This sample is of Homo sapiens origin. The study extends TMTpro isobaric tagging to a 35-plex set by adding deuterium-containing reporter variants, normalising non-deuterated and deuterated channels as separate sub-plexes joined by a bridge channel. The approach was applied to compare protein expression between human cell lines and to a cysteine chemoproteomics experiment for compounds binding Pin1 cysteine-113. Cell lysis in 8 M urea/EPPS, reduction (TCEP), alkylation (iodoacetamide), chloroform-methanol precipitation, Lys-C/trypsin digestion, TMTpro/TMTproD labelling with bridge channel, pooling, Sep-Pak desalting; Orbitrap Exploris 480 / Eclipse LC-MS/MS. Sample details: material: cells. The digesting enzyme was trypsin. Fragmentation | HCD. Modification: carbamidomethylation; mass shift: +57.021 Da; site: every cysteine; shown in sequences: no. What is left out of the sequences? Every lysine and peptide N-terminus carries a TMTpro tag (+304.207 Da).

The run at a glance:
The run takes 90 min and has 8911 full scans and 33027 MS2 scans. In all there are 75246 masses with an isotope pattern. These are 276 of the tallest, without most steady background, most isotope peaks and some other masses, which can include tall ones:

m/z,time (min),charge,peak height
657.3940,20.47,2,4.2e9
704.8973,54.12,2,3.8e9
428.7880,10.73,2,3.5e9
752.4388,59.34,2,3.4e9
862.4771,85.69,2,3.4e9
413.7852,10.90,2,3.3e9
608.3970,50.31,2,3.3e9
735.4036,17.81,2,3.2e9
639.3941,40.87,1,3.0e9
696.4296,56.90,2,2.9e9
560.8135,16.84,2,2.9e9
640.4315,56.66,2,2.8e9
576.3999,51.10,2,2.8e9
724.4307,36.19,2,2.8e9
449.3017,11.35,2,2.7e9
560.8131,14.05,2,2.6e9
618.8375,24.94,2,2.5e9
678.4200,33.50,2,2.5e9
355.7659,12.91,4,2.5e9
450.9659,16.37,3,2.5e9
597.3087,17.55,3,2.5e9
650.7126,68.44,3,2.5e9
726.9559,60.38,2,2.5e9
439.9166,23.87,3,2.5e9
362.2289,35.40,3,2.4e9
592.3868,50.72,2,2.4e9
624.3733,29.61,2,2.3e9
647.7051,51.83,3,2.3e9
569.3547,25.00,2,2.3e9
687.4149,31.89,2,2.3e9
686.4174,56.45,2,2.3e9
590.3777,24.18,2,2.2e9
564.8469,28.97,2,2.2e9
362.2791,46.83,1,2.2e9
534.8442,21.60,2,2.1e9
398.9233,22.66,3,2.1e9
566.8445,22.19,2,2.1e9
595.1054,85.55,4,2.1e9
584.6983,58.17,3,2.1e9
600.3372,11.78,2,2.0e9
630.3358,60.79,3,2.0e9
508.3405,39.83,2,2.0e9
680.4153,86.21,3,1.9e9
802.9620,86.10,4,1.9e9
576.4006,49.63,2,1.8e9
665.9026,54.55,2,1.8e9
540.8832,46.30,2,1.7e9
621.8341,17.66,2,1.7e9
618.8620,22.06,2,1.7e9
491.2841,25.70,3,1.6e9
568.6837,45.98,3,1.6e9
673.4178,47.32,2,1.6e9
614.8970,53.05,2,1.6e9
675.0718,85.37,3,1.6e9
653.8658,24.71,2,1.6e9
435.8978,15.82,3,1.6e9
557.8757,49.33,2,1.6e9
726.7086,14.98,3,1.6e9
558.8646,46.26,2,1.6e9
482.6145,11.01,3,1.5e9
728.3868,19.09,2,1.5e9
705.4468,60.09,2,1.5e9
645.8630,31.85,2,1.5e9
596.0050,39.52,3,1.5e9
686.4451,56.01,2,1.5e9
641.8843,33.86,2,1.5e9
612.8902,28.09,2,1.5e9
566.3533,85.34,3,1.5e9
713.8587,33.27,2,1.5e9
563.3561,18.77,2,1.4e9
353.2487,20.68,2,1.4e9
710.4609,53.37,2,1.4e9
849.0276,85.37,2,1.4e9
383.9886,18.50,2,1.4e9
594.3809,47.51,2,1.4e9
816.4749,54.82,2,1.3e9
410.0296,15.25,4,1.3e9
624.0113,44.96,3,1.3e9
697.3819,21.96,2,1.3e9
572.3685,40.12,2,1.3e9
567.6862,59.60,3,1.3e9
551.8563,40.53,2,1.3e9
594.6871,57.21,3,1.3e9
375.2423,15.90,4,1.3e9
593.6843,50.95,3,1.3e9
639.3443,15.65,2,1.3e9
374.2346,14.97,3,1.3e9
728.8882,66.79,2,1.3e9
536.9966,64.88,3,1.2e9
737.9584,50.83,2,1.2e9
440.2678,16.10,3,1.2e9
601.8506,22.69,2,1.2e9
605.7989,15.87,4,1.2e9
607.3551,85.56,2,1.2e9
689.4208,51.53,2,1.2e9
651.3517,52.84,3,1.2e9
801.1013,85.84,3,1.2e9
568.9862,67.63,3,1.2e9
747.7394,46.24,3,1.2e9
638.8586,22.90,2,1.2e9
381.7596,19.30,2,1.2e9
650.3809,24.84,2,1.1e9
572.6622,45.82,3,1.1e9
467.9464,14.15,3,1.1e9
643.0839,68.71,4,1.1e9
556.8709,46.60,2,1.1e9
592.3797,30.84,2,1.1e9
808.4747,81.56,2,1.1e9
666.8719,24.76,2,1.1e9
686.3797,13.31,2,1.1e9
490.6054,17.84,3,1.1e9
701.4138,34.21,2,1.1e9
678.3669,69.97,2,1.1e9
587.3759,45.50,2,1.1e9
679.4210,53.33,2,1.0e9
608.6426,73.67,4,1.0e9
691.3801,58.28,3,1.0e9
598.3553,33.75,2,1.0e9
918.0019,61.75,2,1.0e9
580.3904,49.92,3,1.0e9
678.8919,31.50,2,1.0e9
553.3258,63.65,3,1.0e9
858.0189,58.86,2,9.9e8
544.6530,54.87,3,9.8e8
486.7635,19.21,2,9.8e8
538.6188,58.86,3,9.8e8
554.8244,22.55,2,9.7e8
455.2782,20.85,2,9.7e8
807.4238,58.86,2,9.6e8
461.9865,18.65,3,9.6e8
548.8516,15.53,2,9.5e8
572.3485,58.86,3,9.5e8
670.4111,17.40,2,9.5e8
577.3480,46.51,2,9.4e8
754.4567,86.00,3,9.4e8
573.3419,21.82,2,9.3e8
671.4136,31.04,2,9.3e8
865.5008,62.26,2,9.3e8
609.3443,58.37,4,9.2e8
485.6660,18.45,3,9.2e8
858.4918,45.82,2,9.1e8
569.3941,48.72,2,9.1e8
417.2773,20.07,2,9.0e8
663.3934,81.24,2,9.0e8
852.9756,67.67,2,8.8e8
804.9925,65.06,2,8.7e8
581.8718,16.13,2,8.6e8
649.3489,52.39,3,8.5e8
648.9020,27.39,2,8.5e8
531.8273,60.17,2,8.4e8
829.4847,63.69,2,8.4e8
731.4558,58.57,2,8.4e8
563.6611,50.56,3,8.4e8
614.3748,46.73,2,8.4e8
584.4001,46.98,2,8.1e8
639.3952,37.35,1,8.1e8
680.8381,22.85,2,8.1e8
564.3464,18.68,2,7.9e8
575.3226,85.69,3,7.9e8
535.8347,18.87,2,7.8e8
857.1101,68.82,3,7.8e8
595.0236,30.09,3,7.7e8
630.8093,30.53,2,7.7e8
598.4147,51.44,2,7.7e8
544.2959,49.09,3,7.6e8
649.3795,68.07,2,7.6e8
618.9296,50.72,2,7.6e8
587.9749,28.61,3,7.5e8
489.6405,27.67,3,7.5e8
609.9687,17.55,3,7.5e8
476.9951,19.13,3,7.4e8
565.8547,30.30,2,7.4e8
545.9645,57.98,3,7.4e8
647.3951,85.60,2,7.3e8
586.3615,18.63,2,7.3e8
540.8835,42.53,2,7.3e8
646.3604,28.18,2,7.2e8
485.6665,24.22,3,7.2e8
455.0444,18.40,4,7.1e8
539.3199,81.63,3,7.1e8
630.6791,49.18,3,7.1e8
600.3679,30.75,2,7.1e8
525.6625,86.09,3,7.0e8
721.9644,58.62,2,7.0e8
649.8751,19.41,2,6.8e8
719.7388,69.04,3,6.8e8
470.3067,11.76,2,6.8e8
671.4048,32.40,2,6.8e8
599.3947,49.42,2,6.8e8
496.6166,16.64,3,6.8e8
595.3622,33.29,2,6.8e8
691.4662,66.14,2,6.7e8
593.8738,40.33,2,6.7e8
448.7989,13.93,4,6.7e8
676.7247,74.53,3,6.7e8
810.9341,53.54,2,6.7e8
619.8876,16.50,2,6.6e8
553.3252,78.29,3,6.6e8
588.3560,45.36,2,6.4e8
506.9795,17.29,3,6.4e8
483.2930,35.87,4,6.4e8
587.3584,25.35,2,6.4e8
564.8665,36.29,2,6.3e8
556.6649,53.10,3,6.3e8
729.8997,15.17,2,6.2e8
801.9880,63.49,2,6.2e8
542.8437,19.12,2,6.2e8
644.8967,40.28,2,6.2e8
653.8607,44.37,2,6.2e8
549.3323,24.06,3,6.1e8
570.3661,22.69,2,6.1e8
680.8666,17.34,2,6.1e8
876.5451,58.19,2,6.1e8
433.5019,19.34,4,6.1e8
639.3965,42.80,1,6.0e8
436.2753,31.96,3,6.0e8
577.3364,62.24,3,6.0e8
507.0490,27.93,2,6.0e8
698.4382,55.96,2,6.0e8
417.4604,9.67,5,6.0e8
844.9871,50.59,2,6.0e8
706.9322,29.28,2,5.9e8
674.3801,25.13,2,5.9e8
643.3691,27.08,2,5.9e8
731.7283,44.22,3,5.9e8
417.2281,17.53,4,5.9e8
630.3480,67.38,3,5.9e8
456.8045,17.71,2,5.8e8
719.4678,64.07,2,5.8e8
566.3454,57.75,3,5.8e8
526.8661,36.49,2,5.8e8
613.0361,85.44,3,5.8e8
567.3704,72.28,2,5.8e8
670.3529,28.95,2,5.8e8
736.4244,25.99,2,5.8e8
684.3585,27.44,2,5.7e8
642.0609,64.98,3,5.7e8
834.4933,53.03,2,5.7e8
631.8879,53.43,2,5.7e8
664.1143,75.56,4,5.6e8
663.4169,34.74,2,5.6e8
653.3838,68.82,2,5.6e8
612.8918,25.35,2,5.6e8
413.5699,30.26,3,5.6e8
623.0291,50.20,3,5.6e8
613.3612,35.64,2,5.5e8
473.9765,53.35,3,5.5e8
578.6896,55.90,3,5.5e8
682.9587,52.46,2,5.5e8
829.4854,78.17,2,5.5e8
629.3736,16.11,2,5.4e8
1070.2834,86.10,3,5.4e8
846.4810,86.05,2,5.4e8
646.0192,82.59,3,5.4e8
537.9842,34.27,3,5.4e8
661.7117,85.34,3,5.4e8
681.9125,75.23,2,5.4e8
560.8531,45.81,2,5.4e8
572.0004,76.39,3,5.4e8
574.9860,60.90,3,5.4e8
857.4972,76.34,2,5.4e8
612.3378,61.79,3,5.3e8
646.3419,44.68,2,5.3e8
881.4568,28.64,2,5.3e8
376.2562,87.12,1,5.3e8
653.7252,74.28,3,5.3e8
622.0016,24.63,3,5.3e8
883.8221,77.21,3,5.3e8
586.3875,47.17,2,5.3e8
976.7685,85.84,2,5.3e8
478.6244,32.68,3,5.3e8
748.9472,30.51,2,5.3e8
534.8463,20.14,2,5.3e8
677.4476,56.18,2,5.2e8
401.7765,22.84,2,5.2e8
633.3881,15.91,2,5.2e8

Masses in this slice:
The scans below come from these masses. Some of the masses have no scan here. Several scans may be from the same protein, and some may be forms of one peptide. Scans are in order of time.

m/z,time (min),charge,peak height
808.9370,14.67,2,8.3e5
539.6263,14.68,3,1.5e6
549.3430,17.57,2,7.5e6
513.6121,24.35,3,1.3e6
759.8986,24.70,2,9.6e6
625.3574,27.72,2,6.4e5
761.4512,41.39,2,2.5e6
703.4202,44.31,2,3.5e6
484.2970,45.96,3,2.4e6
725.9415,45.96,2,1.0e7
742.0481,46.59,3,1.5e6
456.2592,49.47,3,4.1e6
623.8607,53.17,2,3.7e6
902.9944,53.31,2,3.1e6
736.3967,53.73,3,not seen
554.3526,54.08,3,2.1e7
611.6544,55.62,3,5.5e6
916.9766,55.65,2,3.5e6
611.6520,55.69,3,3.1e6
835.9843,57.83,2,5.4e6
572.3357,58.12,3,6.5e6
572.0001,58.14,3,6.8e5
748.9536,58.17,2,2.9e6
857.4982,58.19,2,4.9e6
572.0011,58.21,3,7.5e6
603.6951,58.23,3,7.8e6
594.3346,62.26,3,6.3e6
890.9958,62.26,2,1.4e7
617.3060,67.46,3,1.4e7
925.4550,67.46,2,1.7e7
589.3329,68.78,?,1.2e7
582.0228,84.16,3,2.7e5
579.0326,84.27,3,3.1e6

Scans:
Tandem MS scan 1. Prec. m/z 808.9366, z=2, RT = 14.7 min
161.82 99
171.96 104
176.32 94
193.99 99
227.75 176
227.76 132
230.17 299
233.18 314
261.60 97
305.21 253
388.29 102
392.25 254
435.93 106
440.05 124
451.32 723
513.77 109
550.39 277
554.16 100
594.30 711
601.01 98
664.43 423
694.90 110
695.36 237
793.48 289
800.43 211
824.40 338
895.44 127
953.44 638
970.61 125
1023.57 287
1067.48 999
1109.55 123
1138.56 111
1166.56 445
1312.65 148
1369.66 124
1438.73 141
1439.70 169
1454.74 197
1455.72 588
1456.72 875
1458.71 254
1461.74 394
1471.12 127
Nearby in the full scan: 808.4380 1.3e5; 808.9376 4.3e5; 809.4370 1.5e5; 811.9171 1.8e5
Call: SSDTEENVK (confident)
Assigned peaks: 305.21 is tag ion, 392.25 is b(1), 451.32 is y(1), 550.39 is y(2), 594.30 is b(3), 664.43 is y(3), 695.36 is b(4), 793.48 is y(4), 800.43 is parent-17^2+, 824.40 is b(5), 953.44 is b(6), 1023.57 is y(6), 1067.48 is b(7), 1138.56 is a(8), 1166.56 is b(8)

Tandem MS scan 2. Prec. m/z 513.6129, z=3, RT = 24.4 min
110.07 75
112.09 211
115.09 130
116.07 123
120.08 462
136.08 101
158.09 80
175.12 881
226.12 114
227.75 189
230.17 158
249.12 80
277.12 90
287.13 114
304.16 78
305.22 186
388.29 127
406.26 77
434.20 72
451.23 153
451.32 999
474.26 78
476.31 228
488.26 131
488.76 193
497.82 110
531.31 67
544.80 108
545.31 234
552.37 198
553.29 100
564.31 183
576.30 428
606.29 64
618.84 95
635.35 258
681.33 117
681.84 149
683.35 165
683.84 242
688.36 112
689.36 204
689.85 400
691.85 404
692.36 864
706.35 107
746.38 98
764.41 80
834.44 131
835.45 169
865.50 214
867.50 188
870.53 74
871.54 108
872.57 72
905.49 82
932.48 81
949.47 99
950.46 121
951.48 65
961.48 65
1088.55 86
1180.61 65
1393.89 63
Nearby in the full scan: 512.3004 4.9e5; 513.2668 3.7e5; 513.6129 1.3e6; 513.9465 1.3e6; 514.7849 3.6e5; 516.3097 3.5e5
Call: ERDAQAIFER (confident)
Assigned peaks: 112.09 is imm R-17, 120.08 is imm F, 158.09 is y(1)-17, 175.12 is y(1), 226.12 is y(3)^2+, 287.13 is y(2)-17, 304.16 is y(2), 305.22 is tag ion, 406.26 is a(1), 434.20 is y(3)-17, 451.23 is y(3), 488.26 is b(6)^2+, 544.80 is b(7)^2+, 553.29 is y(9)^2+, 564.31 is y(4), 635.35 is y(5), 688.36 is b(3)-17, 746.38 is y(6)-17, 834.44 is y(7), 949.47 is y(8), 1088.55 is y(9)-17

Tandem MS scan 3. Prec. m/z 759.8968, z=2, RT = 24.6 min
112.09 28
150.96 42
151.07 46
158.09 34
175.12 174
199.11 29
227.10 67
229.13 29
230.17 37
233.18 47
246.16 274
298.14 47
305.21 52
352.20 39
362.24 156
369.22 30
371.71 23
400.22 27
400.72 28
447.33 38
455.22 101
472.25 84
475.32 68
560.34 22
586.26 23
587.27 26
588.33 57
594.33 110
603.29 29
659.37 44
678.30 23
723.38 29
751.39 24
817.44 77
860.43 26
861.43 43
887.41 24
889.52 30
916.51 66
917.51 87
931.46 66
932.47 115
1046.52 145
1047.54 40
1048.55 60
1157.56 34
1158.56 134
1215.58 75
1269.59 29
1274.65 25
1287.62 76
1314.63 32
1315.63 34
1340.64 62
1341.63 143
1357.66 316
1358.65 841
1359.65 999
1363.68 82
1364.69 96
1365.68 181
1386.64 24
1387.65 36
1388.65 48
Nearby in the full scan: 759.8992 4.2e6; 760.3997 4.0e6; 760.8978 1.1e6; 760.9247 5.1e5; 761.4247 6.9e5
Call: GPEATGVMPEAR (confident)
Assigned peaks: 112.09 is imm R-17, 158.09 is y(1)-17, 175.12 is y(1), 229.13 is y(2)-17, 246.16 is y(2), 298.14 is int(PEA), 305.21 is tag ion, 362.24 is b(1), 455.22 is y(4)-17, 472.25 is y(4), 560.34 is a(3), 586.26 is y(5)-17, 588.33 is b(3), 603.29 is y(5), 659.37 is b(4), 751.39 is parent-17^2+, 817.44 is b(6), 860.43 is y(8), 916.51 is b(7), 931.46 is y(9), 1047.54 is b(8), 1157.56 is y(11)

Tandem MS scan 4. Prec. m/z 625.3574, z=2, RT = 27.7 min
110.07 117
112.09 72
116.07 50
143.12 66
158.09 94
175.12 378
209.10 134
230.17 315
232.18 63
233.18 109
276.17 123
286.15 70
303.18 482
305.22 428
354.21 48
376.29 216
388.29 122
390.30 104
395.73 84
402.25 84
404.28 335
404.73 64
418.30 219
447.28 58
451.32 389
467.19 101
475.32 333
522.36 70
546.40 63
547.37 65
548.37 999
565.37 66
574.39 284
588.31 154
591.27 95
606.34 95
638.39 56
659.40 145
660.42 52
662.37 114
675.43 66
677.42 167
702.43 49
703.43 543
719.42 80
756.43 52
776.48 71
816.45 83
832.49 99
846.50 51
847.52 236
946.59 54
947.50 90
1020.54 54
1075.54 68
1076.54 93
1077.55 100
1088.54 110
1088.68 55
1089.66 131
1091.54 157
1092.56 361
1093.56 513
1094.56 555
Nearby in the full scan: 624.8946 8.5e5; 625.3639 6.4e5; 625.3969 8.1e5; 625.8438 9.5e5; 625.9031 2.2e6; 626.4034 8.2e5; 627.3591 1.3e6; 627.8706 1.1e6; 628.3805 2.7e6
Call: ETALENIR (fairly confident)
Assigned peaks: 112.09 is imm R-17, 158.09 is y(1)-17, 175.12 is y(1), 305.22 is tag ion, 402.25 is y(3), 606.34 is b(3), 719.42 is b(4), 816.45 is y(7)

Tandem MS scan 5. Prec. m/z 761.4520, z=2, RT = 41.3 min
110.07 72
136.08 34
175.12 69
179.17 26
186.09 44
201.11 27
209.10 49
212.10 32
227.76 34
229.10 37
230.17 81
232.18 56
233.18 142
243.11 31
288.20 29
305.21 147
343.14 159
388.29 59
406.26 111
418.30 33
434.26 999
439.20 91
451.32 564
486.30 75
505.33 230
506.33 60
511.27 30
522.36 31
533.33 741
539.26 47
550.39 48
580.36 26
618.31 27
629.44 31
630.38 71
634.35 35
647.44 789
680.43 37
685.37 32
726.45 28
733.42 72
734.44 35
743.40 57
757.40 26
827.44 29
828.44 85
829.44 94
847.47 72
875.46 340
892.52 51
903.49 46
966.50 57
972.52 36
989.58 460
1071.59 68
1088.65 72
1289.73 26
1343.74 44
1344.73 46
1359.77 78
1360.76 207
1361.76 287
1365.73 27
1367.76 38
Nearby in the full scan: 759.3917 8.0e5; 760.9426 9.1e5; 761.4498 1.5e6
Call: EVPMNPVK (fairly confident)
Assigned peaks: 201.11 is int(PM-28), 212.10 is int(NP), 229.10 is int(PM), 305.21 is tag ion, 343.14 is int(PMN), 406.26 is a(1), 434.26 is b(1), 451.32 is y(1), 505.33 is a(2), 533.33 is b(2), 539.26 is int(PMNPV), 550.39 is y(2), 629.44 is y(3)-18, 630.38 is b(3), 647.44 is y(3), 847.47 is a(5), 875.46 is b(5), 892.52 is y(5), 972.52 is b(6), 989.58 is y(6), 1071.59 is b(7), 1088.65 is y(7)

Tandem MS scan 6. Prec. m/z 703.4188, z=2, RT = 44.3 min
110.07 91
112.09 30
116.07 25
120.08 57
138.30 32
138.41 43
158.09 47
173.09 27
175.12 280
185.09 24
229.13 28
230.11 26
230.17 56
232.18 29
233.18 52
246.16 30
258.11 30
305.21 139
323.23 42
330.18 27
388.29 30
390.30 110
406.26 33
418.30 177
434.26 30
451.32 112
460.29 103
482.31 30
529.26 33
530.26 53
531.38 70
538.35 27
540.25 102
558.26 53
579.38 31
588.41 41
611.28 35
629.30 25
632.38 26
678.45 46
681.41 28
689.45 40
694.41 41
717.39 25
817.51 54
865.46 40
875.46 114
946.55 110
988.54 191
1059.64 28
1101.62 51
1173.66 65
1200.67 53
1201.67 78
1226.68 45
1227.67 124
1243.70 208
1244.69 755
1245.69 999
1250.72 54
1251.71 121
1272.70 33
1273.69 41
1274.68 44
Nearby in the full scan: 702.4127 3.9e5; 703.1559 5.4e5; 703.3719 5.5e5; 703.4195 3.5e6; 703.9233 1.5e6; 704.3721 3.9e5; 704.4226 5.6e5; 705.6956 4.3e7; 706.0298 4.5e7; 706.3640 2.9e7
Call: ILGTQEITAR (confident)
Assigned peaks: 112.09 is imm R-17, 158.09 is y(1)-17, 175.12 is y(1), 229.13 is y(2)-17, 246.16 is y(2), 305.21 is tag ion, 330.18 is y(3)-17, 390.30 is a(1), 418.30 is b(1), 460.29 is y(4), 531.38 is b(2), 588.41 is b(3), 689.45 is b(4), 694.41 is parent-18^2+, 717.39 is y(6), 817.51 is b(5), 875.46 is y(8), 946.55 is b(6), 988.54 is y(9), 1059.64 is b(7)

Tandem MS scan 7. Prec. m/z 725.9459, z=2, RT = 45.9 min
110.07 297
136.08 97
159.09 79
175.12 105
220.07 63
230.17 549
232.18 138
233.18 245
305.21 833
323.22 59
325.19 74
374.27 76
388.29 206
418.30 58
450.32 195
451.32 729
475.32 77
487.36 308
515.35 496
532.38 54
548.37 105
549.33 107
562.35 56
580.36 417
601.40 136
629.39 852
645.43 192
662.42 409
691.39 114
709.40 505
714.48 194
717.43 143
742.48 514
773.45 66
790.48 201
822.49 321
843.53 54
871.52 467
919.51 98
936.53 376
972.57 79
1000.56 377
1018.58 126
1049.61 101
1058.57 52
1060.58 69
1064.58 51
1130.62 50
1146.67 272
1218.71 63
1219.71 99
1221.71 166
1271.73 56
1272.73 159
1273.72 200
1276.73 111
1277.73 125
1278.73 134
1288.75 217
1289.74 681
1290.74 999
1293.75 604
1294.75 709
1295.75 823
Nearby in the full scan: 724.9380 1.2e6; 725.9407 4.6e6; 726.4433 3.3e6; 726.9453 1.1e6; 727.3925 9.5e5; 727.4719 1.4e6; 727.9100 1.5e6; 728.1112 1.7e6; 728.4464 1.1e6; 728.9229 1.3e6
Call: PLNLEEK (fairly confident)
Assigned peaks: 305.21 is tag ion, 374.27 is a(1), 451.32 is y(1), 487.36 is a(2), 515.35 is b(2), 562.35 is y(2)-18, 580.36 is y(2), 601.40 is a(3), 629.39 is b(3), 691.39 is y(3)-18, 709.40 is y(3), 714.48 is a(4), 717.43 is parent-17^2+, 742.48 is b(4), 822.49 is y(4), 843.53 is a(5), 871.52 is b(5), 919.51 is y(5)-17, 936.53 is y(5), 972.57 is a(6), 1000.56 is b(6), 1049.61 is y(6)

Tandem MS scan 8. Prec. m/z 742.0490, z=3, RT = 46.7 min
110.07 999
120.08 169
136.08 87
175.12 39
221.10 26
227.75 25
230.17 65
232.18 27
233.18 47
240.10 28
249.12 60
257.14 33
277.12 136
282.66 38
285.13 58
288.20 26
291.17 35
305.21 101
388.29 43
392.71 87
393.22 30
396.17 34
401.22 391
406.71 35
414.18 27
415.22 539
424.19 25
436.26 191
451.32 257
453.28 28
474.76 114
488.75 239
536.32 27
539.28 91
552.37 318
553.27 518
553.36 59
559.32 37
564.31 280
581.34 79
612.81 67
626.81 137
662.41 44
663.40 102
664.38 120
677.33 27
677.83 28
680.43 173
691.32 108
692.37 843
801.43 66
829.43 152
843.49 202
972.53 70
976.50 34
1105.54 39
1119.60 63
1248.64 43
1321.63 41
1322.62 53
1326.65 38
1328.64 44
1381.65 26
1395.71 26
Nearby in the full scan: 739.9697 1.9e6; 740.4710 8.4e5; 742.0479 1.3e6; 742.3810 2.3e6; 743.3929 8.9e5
Call: MQQHFEFEYQTK (confident)
Assigned peaks: 110.07 is imm H, 120.08 is imm F, 136.08 is imm Y, 249.12 is int(FE-28), 257.14 is int(HF-28), 277.12 is int(FE), 285.13 is int(HF), 305.21 is tag ion, 396.17 is int(HFE-18), 406.71 is b(4)-17^2+, 414.18 is int(HFE), 415.22 is b(4)^2+, 424.19 is int(FEF), 436.26 is b(1), 451.32 is y(1), 488.75 is b(5)^2+, 536.32 is a(2), 552.37 is y(2), 553.27 is b(6)^2+, 564.31 is b(2), 626.81 is b(7)^2+, 662.41 is y(3)-18, 663.40 is y(3)-17, 664.38 is a(3), 680.43 is y(3), 692.37 is b(3), 801.43 is a(4), 829.43 is b(4), 843.49 is y(4), 972.53 is y(5), 976.50 is b(5), 1105.54 is b(6), 1119.60 is y(6), 1248.64 is y(7), 1381.65 is b(8), 1395.71 is y(8)

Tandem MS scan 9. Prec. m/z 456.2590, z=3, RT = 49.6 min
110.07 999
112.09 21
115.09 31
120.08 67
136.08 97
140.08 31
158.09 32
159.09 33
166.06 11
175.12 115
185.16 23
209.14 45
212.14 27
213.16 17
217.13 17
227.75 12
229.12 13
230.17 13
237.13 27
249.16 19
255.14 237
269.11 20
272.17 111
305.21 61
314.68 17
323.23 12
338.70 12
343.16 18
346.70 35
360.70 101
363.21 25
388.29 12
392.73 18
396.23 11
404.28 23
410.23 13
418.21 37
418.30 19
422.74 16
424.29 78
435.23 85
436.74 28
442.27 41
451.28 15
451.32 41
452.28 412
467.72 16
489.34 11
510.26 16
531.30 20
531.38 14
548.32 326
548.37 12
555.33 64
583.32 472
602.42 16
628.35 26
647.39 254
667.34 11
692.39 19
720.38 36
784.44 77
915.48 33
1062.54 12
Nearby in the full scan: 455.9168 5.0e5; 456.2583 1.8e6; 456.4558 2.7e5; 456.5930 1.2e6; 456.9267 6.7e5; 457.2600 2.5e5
Call: FMHVLYPR (confident)
Assigned peaks: 110.07 is imm H, 112.09 is imm R-17, 120.08 is imm F, 136.08 is imm Y, 158.09 is y(1)-17, 175.12 is y(1), 185.16 is int(VL-28), 209.14 is int(HV-28), 213.16 is int(VL), 237.13 is int(HV), 255.14 is y(2)-17, 269.11 is int(MH), 272.17 is y(2), 305.21 is tag ion, 360.70 is b(3)^2+, 392.73 is y(6)^2+, 410.23 is b(4)^2+, 418.21 is y(3)-17, 424.29 is a(1), 435.23 is y(3), 452.28 is b(1), 548.32 is y(4), 555.33 is a(2), 583.32 is b(2), 647.39 is y(5), 692.39 is a(3), 720.38 is b(3), 784.44 is y(6), 915.48 is y(7)

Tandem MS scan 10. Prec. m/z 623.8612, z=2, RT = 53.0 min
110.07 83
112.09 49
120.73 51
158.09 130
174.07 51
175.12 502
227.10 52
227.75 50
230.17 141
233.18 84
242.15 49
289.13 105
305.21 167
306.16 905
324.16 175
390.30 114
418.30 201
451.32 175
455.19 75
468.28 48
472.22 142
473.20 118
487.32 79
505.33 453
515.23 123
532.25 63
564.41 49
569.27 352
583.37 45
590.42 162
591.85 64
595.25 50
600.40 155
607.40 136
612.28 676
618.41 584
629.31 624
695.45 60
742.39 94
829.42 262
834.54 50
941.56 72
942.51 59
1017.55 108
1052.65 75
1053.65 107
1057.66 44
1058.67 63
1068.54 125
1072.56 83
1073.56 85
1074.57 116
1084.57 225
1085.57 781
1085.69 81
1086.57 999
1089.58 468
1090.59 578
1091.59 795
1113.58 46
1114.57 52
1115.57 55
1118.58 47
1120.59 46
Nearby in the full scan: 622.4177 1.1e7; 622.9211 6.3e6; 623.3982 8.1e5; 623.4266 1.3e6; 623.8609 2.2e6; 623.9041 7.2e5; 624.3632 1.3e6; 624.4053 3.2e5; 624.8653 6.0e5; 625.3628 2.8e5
Call: LSLPPEMR (confident)
Assigned peaks: 112.09 is imm R-17, 158.09 is y(1)-17, 175.12 is y(1), 227.10 is int(PE), 289.13 is y(2)-17, 305.21 is tag ion, 306.16 is y(2), 324.16 is int(PPE), 390.30 is a(1), 418.30 is b(1), 455.19 is int(PPEM), 487.32 is b(2)-18, 505.33 is b(2), 515.23 is y(4)-17, 532.25 is y(4), 590.42 is a(3), 600.40 is b(3)-18, 612.28 is y(5)-17, 618.41 is b(3), 629.31 is y(5), 742.39 is y(6), 829.42 is y(7), 941.56 is b(6)

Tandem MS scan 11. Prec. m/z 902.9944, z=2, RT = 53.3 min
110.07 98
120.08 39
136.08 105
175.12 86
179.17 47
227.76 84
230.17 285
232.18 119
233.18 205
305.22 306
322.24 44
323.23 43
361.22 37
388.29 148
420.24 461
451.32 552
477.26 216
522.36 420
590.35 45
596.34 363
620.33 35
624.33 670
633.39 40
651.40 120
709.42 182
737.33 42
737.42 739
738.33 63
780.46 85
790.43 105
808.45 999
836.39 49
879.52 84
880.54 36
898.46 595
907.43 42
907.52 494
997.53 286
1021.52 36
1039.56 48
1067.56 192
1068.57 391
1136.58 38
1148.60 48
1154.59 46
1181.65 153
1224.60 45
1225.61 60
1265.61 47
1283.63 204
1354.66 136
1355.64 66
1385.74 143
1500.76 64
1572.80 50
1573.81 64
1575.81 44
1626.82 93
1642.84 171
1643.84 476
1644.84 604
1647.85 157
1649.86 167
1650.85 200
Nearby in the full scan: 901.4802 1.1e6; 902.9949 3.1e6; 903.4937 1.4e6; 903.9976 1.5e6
Call: DGFLAVCSEAK (confident)
Assigned peaks: 120.08 is imm F, 305.22 is tag ion, 420.24 is b(1), 451.32 is y(1), 477.26 is b(2), 522.36 is y(2), 596.34 is a(3), 624.33 is b(3), 633.39 is y(3)-18, 651.40 is y(3), 709.42 is a(4), 737.42 is b(4), 780.46 is a(5), 808.45 is b(5), 879.52 is a(6), 898.46 is y(5), 907.52 is b(6), 997.53 is y(6), 1039.56 is a(7), 1067.56 is b(7), 1068.57 is y(7), 1136.58 is b(8)-18, 1154.59 is b(8), 1181.65 is y(8), 1265.61 is b(9)-18, 1283.63 is b(9), 1354.66 is b(10), 1385.74 is y(10)

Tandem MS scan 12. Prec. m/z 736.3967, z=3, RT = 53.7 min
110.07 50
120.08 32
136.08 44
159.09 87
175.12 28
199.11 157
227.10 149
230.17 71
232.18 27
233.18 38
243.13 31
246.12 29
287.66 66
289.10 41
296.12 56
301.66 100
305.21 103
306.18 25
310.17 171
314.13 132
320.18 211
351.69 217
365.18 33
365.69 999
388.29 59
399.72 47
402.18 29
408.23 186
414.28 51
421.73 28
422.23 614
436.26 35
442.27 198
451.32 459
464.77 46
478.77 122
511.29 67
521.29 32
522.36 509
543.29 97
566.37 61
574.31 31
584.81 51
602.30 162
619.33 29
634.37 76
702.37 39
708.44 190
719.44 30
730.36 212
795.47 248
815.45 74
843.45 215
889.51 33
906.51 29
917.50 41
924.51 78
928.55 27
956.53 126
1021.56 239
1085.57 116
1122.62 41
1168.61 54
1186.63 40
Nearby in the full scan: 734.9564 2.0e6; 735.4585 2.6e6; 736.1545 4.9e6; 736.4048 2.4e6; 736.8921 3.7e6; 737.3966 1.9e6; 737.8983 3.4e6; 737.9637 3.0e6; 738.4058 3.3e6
Call: HCQLLETPESWAK (confident)
Assigned peaks: 110.07 is imm H, 159.09 is imm W, 199.11 is int(TP), 227.10 is int(PE), 243.13 is int(LE), 289.10 is int(CQ), 296.12 is int(PES-18), 301.66 is b(2)^2+, 305.21 is tag ion, 314.13 is int(PES), 365.69 is b(3)^2+, 402.18 is int(CQL), 414.28 is a(1), 422.23 is b(4)^2+, 442.27 is b(1), 451.32 is y(1), 478.77 is b(5)^2+, 511.29 is y(6)^2+, 522.36 is y(2), 543.29 is b(6)^2+, 574.31 is a(2), 584.81 is b(7)-18^2+, 602.30 is b(2), 702.37 is a(3), 708.44 is y(3), 730.36 is b(3), 795.47 is y(4), 815.45 is a(4), 843.45 is b(4), 906.51 is y(5)-18, 924.51 is y(5), 956.53 is b(5), 1021.56 is y(6), 1085.57 is b(6), 1122.62 is y(7), 1168.61 is b(7)-18, 1186.63 is b(7)

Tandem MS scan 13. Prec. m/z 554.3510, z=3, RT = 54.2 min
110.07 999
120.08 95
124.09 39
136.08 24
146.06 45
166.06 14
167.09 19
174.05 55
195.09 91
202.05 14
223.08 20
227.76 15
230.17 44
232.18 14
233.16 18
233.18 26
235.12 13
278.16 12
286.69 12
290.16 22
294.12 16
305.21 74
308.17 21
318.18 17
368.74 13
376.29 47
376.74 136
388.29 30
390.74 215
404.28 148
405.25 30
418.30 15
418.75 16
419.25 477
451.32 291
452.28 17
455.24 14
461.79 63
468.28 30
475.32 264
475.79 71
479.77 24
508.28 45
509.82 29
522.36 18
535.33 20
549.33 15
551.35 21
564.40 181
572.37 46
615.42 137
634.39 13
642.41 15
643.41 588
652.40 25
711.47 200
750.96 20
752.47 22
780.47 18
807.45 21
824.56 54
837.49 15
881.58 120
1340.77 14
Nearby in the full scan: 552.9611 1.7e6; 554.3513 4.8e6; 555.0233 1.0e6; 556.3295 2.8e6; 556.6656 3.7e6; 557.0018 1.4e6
Call: VAPAHGLFLK (confident)
Assigned peaks: 110.07 is imm H, 120.08 is imm F, 167.09 is int(HG-28), 195.09 is int(HG), 305.21 is tag ion, 308.17 is int(HGL), 318.18 is int(GLF), 376.29 is a(1), 390.74 is b(5)^2+, 404.28 is b(1), 419.25 is b(6)^2+, 451.32 is y(1), 455.24 is int(HGLF), 475.32 is b(2), 475.79 is b(7)^2+, 509.82 is y(6)^2+, 549.33 is b(8)^2+, 564.40 is y(2), 572.37 is b(3), 615.42 is a(4), 643.41 is b(4), 711.47 is y(3), 752.47 is a(5), 780.47 is b(5), 824.56 is y(4), 837.49 is b(6), 881.58 is y(5)

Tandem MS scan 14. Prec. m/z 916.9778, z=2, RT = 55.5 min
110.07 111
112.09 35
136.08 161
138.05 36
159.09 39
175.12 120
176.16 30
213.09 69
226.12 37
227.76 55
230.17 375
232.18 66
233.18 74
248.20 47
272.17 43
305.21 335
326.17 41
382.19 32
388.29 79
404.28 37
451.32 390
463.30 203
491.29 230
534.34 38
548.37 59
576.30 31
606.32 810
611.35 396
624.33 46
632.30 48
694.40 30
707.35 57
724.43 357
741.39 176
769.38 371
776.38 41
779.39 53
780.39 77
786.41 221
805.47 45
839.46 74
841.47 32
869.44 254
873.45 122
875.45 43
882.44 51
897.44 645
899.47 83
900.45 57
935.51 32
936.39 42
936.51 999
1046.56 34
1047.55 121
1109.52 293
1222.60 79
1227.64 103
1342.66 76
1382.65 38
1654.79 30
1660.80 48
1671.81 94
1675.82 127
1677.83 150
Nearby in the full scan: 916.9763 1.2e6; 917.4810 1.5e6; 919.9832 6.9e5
Call: WDYQPDICK (confident)
Assigned peaks: 136.08 is imm Y, 159.09 is imm W, 213.09 is int(PD), 226.12 is int(QP), 305.21 is tag ion, 326.17 is int(PDI), 451.32 is y(1), 463.30 is a(1), 491.29 is b(1), 606.32 is b(2), 611.35 is y(2), 724.43 is y(3), 741.39 is a(3), 769.38 is b(3), 839.46 is y(4), 869.44 is a(4), 897.44 is b(4), 936.51 is y(5), 1046.56 is y(6)-18, 1047.55 is y(6)-17, 1109.52 is b(6), 1222.60 is b(7), 1227.64 is y(7), 1342.66 is y(8), 1382.65 is b(8)

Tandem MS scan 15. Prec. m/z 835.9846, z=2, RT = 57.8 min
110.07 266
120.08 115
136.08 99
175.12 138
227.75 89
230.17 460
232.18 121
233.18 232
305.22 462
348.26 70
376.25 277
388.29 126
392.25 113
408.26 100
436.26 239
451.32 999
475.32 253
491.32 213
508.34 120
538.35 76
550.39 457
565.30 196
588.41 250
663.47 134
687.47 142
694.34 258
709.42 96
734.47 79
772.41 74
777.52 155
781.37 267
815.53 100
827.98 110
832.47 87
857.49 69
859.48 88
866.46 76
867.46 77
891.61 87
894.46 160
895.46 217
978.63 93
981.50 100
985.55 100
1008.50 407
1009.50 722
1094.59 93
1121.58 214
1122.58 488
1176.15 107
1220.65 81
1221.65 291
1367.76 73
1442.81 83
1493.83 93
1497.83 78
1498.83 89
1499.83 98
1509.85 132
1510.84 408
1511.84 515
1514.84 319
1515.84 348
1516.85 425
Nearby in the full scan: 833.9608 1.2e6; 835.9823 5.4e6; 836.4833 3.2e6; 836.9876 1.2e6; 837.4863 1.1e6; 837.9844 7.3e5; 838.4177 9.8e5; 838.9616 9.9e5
Call: MEESLNIVK (confident)
Assigned peaks: 305.22 is tag ion, 408.26 is a(1), 436.26 is b(1), 451.32 is y(1), 550.39 is y(2), 565.30 is b(2), 663.47 is y(3), 694.34 is b(3), 777.52 is y(4), 781.37 is b(4), 866.46 is a(5), 867.46 is a(5) M+1, 894.46 is b(5), 1008.50 is b(6), 1121.58 is b(7), 1220.65 is b(8)

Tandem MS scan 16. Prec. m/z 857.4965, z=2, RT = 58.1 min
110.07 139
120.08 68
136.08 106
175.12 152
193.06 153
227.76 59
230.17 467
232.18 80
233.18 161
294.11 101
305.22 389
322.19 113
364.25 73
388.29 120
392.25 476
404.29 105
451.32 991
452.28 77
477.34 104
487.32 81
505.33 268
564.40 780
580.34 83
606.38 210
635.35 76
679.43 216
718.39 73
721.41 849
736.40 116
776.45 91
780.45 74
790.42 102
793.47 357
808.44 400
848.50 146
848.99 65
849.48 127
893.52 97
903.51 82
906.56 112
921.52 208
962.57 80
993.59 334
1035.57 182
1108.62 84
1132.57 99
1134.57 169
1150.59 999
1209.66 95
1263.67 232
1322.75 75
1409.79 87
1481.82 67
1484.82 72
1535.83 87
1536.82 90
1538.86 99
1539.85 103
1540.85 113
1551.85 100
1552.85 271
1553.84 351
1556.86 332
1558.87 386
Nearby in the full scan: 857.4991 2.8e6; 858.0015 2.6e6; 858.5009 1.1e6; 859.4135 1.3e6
Call: SLTDSLNDIK (confident)
Assigned peaks: 305.22 is tag ion, 364.25 is a(1), 392.25 is b(1), 451.32 is y(1), 477.34 is a(2), 487.32 is b(2)-18, 505.33 is b(2), 564.40 is y(2), 606.38 is b(3), 679.43 is y(3), 721.41 is b(4), 776.45 is y(4)-17, 780.45 is a(5), 790.42 is b(5)-18, 793.47 is y(4), 808.44 is b(5), 848.50 is parent-18^2+, 848.99 is parent-17^2+, 849.48 is parent-17^2+ M+1, 893.52 is a(6), 903.51 is b(6)-18, 906.56 is y(5), 921.52 is b(6), 993.59 is y(6), 1035.57 is b(7), 1108.62 is y(7), 1132.57 is b(8)-18, 1150.59 is b(8), 1209.66 is y(8), 1263.67 is b(9), 1322.75 is y(9)

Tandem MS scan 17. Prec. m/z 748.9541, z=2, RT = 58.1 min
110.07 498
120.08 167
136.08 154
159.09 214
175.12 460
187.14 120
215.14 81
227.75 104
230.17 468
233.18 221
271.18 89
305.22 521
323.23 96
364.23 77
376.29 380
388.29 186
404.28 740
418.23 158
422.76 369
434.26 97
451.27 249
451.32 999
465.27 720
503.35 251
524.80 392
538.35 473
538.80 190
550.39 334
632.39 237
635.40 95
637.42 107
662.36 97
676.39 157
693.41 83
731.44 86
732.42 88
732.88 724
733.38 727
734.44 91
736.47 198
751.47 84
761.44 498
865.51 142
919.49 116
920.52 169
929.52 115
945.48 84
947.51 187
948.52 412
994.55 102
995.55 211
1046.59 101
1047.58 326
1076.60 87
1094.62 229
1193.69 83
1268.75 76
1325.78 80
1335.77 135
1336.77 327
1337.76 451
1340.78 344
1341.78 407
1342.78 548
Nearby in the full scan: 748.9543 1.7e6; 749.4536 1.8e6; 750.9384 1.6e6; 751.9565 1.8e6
Call: VVEEERK (fairly confident)
Assigned peaks: 305.22 is tag ion, 376.29 is a(1), 404.28 is b(1), 451.32 is y(1), 503.35 is b(2), 538.80 is y(6)-17^2+, 632.39 is b(3), 736.47 is y(3), 761.44 is b(4), 865.51 is y(4), 994.55 is y(5), 1046.59 is b(6), 1076.60 is y(6)-17

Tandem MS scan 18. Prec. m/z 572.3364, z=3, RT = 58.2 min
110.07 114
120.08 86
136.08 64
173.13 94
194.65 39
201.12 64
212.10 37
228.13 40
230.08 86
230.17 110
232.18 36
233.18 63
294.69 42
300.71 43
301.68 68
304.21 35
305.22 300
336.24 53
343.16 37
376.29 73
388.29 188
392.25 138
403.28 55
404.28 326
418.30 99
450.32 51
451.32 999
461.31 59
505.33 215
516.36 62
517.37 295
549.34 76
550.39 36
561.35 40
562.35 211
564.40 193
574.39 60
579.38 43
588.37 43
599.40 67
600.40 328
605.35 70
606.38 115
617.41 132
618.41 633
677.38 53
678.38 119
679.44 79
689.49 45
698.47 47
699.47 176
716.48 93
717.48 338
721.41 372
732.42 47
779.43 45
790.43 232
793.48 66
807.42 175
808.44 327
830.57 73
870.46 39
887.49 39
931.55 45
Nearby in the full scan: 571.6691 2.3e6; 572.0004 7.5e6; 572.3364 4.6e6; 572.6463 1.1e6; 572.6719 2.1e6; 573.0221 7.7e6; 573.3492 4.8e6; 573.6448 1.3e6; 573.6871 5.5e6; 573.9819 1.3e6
Call: SLTDSLNDIK as its M+1 isotope (confident)
Assigned peaks: 305.22 is tag ion, 343.16 is int(LND), 392.25 is b(1), 451.32 is y(1), 505.33 is b(2), 564.40 is y(2), 588.37 is b(3)-18, 606.38 is b(3), 679.44 is y(3), 721.41 is b(4), 790.43 is b(5)-18, 793.48 is y(4), 808.44 is b(5)

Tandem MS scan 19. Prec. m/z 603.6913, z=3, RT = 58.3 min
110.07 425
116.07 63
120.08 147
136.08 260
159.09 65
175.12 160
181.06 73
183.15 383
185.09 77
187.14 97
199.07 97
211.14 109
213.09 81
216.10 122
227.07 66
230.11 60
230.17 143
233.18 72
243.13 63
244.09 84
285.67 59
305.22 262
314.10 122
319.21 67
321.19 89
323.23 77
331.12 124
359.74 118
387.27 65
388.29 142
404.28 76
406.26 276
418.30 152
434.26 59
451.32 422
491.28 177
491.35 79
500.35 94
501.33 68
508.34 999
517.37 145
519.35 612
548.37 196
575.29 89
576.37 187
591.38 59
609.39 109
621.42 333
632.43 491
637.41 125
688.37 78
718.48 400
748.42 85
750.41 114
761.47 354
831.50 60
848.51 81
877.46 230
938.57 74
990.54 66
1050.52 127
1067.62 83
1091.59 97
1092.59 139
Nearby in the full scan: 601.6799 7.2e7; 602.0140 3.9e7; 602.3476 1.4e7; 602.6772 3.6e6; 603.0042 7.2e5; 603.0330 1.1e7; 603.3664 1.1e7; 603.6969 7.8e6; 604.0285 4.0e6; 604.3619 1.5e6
Call: TILESQDPLGK (confident)
Assigned peaks: 183.15 is int(PL-28), 185.09 is int(DP-28), 211.14 is int(PL), 213.09 is int(DP), 216.10 is int(SQ), 243.13 is int(LE), 244.09 is int(QD), 305.22 is tag ion, 331.12 is int(SQD), 359.74 is y(4)^2+, 406.26 is b(1), 451.32 is y(1), 491.35 is a(2), 501.33 is b(2)-18, 508.34 is y(2), 519.35 is b(2), 621.42 is y(3), 632.43 is b(3), 718.48 is y(4), 761.47 is b(4), 848.51 is b(5), 1091.59 is b(7)

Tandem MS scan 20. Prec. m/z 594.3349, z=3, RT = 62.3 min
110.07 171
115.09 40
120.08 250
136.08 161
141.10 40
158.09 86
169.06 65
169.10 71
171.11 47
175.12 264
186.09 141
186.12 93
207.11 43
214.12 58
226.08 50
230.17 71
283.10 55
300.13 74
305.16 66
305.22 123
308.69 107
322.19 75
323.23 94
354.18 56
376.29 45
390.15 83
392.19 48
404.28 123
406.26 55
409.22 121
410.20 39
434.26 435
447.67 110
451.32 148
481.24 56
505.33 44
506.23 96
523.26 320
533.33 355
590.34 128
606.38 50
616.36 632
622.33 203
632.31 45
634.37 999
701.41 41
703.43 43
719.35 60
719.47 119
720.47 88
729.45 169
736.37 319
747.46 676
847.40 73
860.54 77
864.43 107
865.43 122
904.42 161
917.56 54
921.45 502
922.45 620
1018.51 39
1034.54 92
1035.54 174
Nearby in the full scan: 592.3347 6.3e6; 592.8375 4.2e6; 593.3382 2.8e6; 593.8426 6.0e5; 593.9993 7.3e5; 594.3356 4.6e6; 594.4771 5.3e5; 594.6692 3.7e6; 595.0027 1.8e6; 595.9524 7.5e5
Call: EVTLLGQNVNSFR (confident)
Assigned peaks: 120.08 is imm F, 158.09 is y(1)-17, 171.11 is int(LG), 175.12 is y(1), 186.09 is int(GQ), 186.12 is int(NV-28), 214.12 is int(NV), 300.13 is int(GQN), 305.16 is y(2)-17, 305.22 is tag ion, 322.19 is y(2), 392.19 is y(3)-17, 406.26 is a(1), 409.22 is y(3), 434.26 is b(1), 505.33 is a(2), 506.23 is y(4)-17, 523.26 is y(4), 533.33 is b(2), 606.38 is a(3), 616.36 is b(3)-18, 622.33 is y(5), 634.37 is b(3), 719.35 is y(6)-17, 729.45 is b(4)-18, 736.37 is y(6), 747.46 is b(4), 847.40 is y(7)-17, 860.54 is b(5), 864.43 is y(7), 904.42 is y(8)-17, 917.56 is b(6), 921.45 is y(8), 1034.54 is y(9)

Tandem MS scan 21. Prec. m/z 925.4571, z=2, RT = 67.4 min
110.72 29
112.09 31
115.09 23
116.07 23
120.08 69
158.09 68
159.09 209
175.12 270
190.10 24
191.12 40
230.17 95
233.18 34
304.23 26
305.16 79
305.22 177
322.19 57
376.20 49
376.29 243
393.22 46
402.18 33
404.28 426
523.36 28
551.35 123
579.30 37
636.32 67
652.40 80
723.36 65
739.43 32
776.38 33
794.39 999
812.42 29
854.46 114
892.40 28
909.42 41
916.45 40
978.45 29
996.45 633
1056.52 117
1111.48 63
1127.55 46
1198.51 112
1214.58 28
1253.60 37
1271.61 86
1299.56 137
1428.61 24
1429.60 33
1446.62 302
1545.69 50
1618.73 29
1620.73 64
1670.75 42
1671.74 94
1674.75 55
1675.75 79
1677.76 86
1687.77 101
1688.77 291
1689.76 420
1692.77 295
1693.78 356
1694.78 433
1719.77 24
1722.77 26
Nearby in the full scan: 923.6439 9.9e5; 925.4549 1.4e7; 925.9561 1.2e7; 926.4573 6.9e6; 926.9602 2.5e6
Call: VFTSDSDASGWAFR (confident)
Assigned peaks: 112.09 is imm R-17, 120.08 is imm F, 158.09 is y(1)-17, 159.09 is imm W, 175.12 is y(1), 305.16 is y(2)-17, 305.22 is tag ion, 322.19 is y(2), 376.20 is y(3)-17, 376.29 is a(1), 393.22 is y(3), 402.18 is int(ASGW), 404.28 is b(1), 523.36 is a(2), 551.35 is b(2), 579.30 is y(4), 636.32 is y(5), 652.40 is b(3), 723.36 is y(6), 739.43 is b(4), 776.38 is y(7)-18, 794.39 is y(7), 854.46 is b(5), 892.40 is y(8)-17, 909.42 is y(8), 916.45 is parent-18^2+, 996.45 is y(9), 1056.52 is b(7), 1111.48 is y(10), 1127.55 is b(8), 1198.51 is y(11), 1214.58 is b(9), 1253.60 is b(10)-18, 1271.61 is b(10), 1299.56 is y(12), 1428.61 is y(13)-18, 1429.60 is y(13)-17, 1446.62 is y(13)

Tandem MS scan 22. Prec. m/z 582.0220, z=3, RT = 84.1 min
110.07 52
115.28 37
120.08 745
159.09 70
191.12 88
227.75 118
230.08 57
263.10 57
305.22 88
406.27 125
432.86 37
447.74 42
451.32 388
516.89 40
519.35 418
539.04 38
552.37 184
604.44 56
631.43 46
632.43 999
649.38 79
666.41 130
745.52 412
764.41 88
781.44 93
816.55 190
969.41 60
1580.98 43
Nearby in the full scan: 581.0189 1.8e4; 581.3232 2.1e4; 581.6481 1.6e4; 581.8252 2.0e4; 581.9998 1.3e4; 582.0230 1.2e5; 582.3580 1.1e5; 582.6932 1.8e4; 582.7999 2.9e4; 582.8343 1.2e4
Call: TLLLAFDNTK (confident)
Assigned peaks: 120.08 is imm F, 230.08 is int(DN), 263.10 is int(FD), 305.22 is tag ion, 406.27 is b(1), 451.32 is y(1), 519.35 is b(2), 552.37 is y(2), 604.44 is a(3), 632.43 is b(3), 649.38 is y(3)-17, 666.41 is y(3), 745.52 is b(4), 764.41 is y(4)-17, 781.44 is y(4), 816.55 is b(5)

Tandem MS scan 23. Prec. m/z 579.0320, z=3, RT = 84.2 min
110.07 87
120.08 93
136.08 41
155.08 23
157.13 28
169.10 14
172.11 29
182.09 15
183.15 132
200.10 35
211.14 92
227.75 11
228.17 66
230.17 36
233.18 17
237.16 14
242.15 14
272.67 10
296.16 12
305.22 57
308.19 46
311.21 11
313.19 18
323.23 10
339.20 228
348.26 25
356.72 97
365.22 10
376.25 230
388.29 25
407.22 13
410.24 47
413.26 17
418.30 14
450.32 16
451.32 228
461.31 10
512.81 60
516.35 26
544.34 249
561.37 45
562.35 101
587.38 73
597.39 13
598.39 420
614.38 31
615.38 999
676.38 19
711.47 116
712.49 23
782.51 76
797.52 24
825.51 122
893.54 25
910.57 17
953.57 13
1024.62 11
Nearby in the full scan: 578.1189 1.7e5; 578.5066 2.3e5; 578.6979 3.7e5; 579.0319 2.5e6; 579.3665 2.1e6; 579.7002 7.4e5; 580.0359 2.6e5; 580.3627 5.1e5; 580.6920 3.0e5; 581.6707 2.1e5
Call: APAAPLQAIFK (confident)
Assigned peaks: 120.08 is imm F, 169.10 is int(PA), 172.11 is int(QA-28), 183.15 is int(PL-28), 200.10 is int(QA), 211.14 is int(PL), 242.15 is int(LQ), 305.22 is tag ion, 313.19 is int(LQA), 339.20 is int(PLQ), 348.26 is a(1), 376.25 is b(1), 410.24 is int(APLQ), 451.32 is y(1), 516.35 is a(3), 544.34 is b(3), 587.38 is a(4), 598.39 is y(2), 615.38 is b(4), 711.47 is y(3), 782.51 is y(4), 797.52 is a(6), 825.51 is b(6), 893.54 is y(5)-17, 910.57 is y(5), 953.57 is b(7), 1024.62 is b(8)

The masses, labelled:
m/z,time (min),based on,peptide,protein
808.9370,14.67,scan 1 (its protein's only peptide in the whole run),SSDTEENVK,MYC (rests on one peptide)
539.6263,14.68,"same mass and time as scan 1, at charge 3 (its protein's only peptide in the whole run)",SSDTEENVK,MYC (rests on one peptide)
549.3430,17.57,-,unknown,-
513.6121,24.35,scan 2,ERDAQAIFER,RNF113A
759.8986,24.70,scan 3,GPEATGVMPEAR,EHBP1L1
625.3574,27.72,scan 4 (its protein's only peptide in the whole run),ETALENIR,SESN1 (rests on one peptide)
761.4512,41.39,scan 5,EVPMNPVK,IRF6
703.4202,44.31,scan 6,ILGTQEITAR,EHBP1L1
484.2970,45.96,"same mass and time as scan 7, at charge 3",PLNLEEK,-
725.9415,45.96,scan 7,PLNLEEK,-
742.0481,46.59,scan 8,MQQHFEFEYQTK,ASNS
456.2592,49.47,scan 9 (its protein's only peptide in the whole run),FMHVLYPR,YIPF6 (rests on one peptide)
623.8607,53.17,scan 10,LSLPPEMR,ASNS
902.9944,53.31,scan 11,DGFLAVCSEAK,ASNS
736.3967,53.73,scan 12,HCQLLETPESWAK,NUP98
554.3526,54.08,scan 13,VAPAHGLFLK,PUSL1
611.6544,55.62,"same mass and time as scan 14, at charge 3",WDYQPDICK,RNF113A (or a close relative)
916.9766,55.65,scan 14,WDYQPDICK,RNF113A (or a close relative)
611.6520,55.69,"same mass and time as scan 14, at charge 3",WDYQPDICK,RNF113A (or a close relative)
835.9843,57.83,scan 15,MEESLNIVK,CCZ1
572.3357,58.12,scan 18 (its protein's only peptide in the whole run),SLTDSLNDIK as its M+1 isotope,LIN9 (rests on one peptide)
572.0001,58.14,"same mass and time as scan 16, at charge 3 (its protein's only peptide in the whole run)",SLTDSLNDIK,LIN9 (rests on one peptide)
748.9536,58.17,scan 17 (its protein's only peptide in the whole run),VVEEERK,CCDC91 (rests on one peptide)
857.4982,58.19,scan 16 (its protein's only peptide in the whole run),SLTDSLNDIK,LIN9 (rests on one peptide)
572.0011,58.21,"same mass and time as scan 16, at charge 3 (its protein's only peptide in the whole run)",SLTDSLNDIK,LIN9 (rests on one peptide)
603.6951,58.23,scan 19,TILESQDPLGK,PUSL1
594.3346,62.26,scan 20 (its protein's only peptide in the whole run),EVTLLGQNVNSFR,CDK5RAP1 (rests on one peptide)
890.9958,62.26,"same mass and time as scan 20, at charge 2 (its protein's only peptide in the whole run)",EVTLLGQNVNSFR,CDK5RAP1 (rests on one peptide)
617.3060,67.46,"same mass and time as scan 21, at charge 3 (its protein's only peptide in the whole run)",VFTSDSDASGWAFR,ZC3H7B (rests on one peptide)
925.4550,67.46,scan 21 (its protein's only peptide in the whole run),VFTSDSDASGWAFR,ZC3H7B (rests on one peptide)
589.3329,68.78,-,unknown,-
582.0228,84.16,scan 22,TLLLAFDNTK,LYST
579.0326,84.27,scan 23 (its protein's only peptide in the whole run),APAAPLQAIFK,RREB1 (rests on one peptide)

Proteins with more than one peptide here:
- Scans 2 and 14: 2 peptides of E3 ubiquitin-protein ligase RNF113A (RNF113A, O15541). These scans cover residues 127-136 and 195-203 of its 343 residues. 1 of the peptides could also come from a close relative.
- Scans 3 and 6: 2 peptides of EH domain-binding protein 1-like protein 1 (EHBP1L1, Q8N3D4). These scans cover residues 439-450 and 723-732 of its 1523 residues.
- Scans 8, 10 and 11: 3 peptides of Asparagine synthetase [glutamine-hydrolyzing] (ASNS, P08243). These scans cover residues 84-95, 152-162 and 430-437 of its 561 residues.
- Scans 13 and 19: 2 peptides of tRNA pseudouridine synthase-like 1 (PUSL1, Q8N0Z8). These scans cover residues 256-266 and 271-280 of its 303 residues.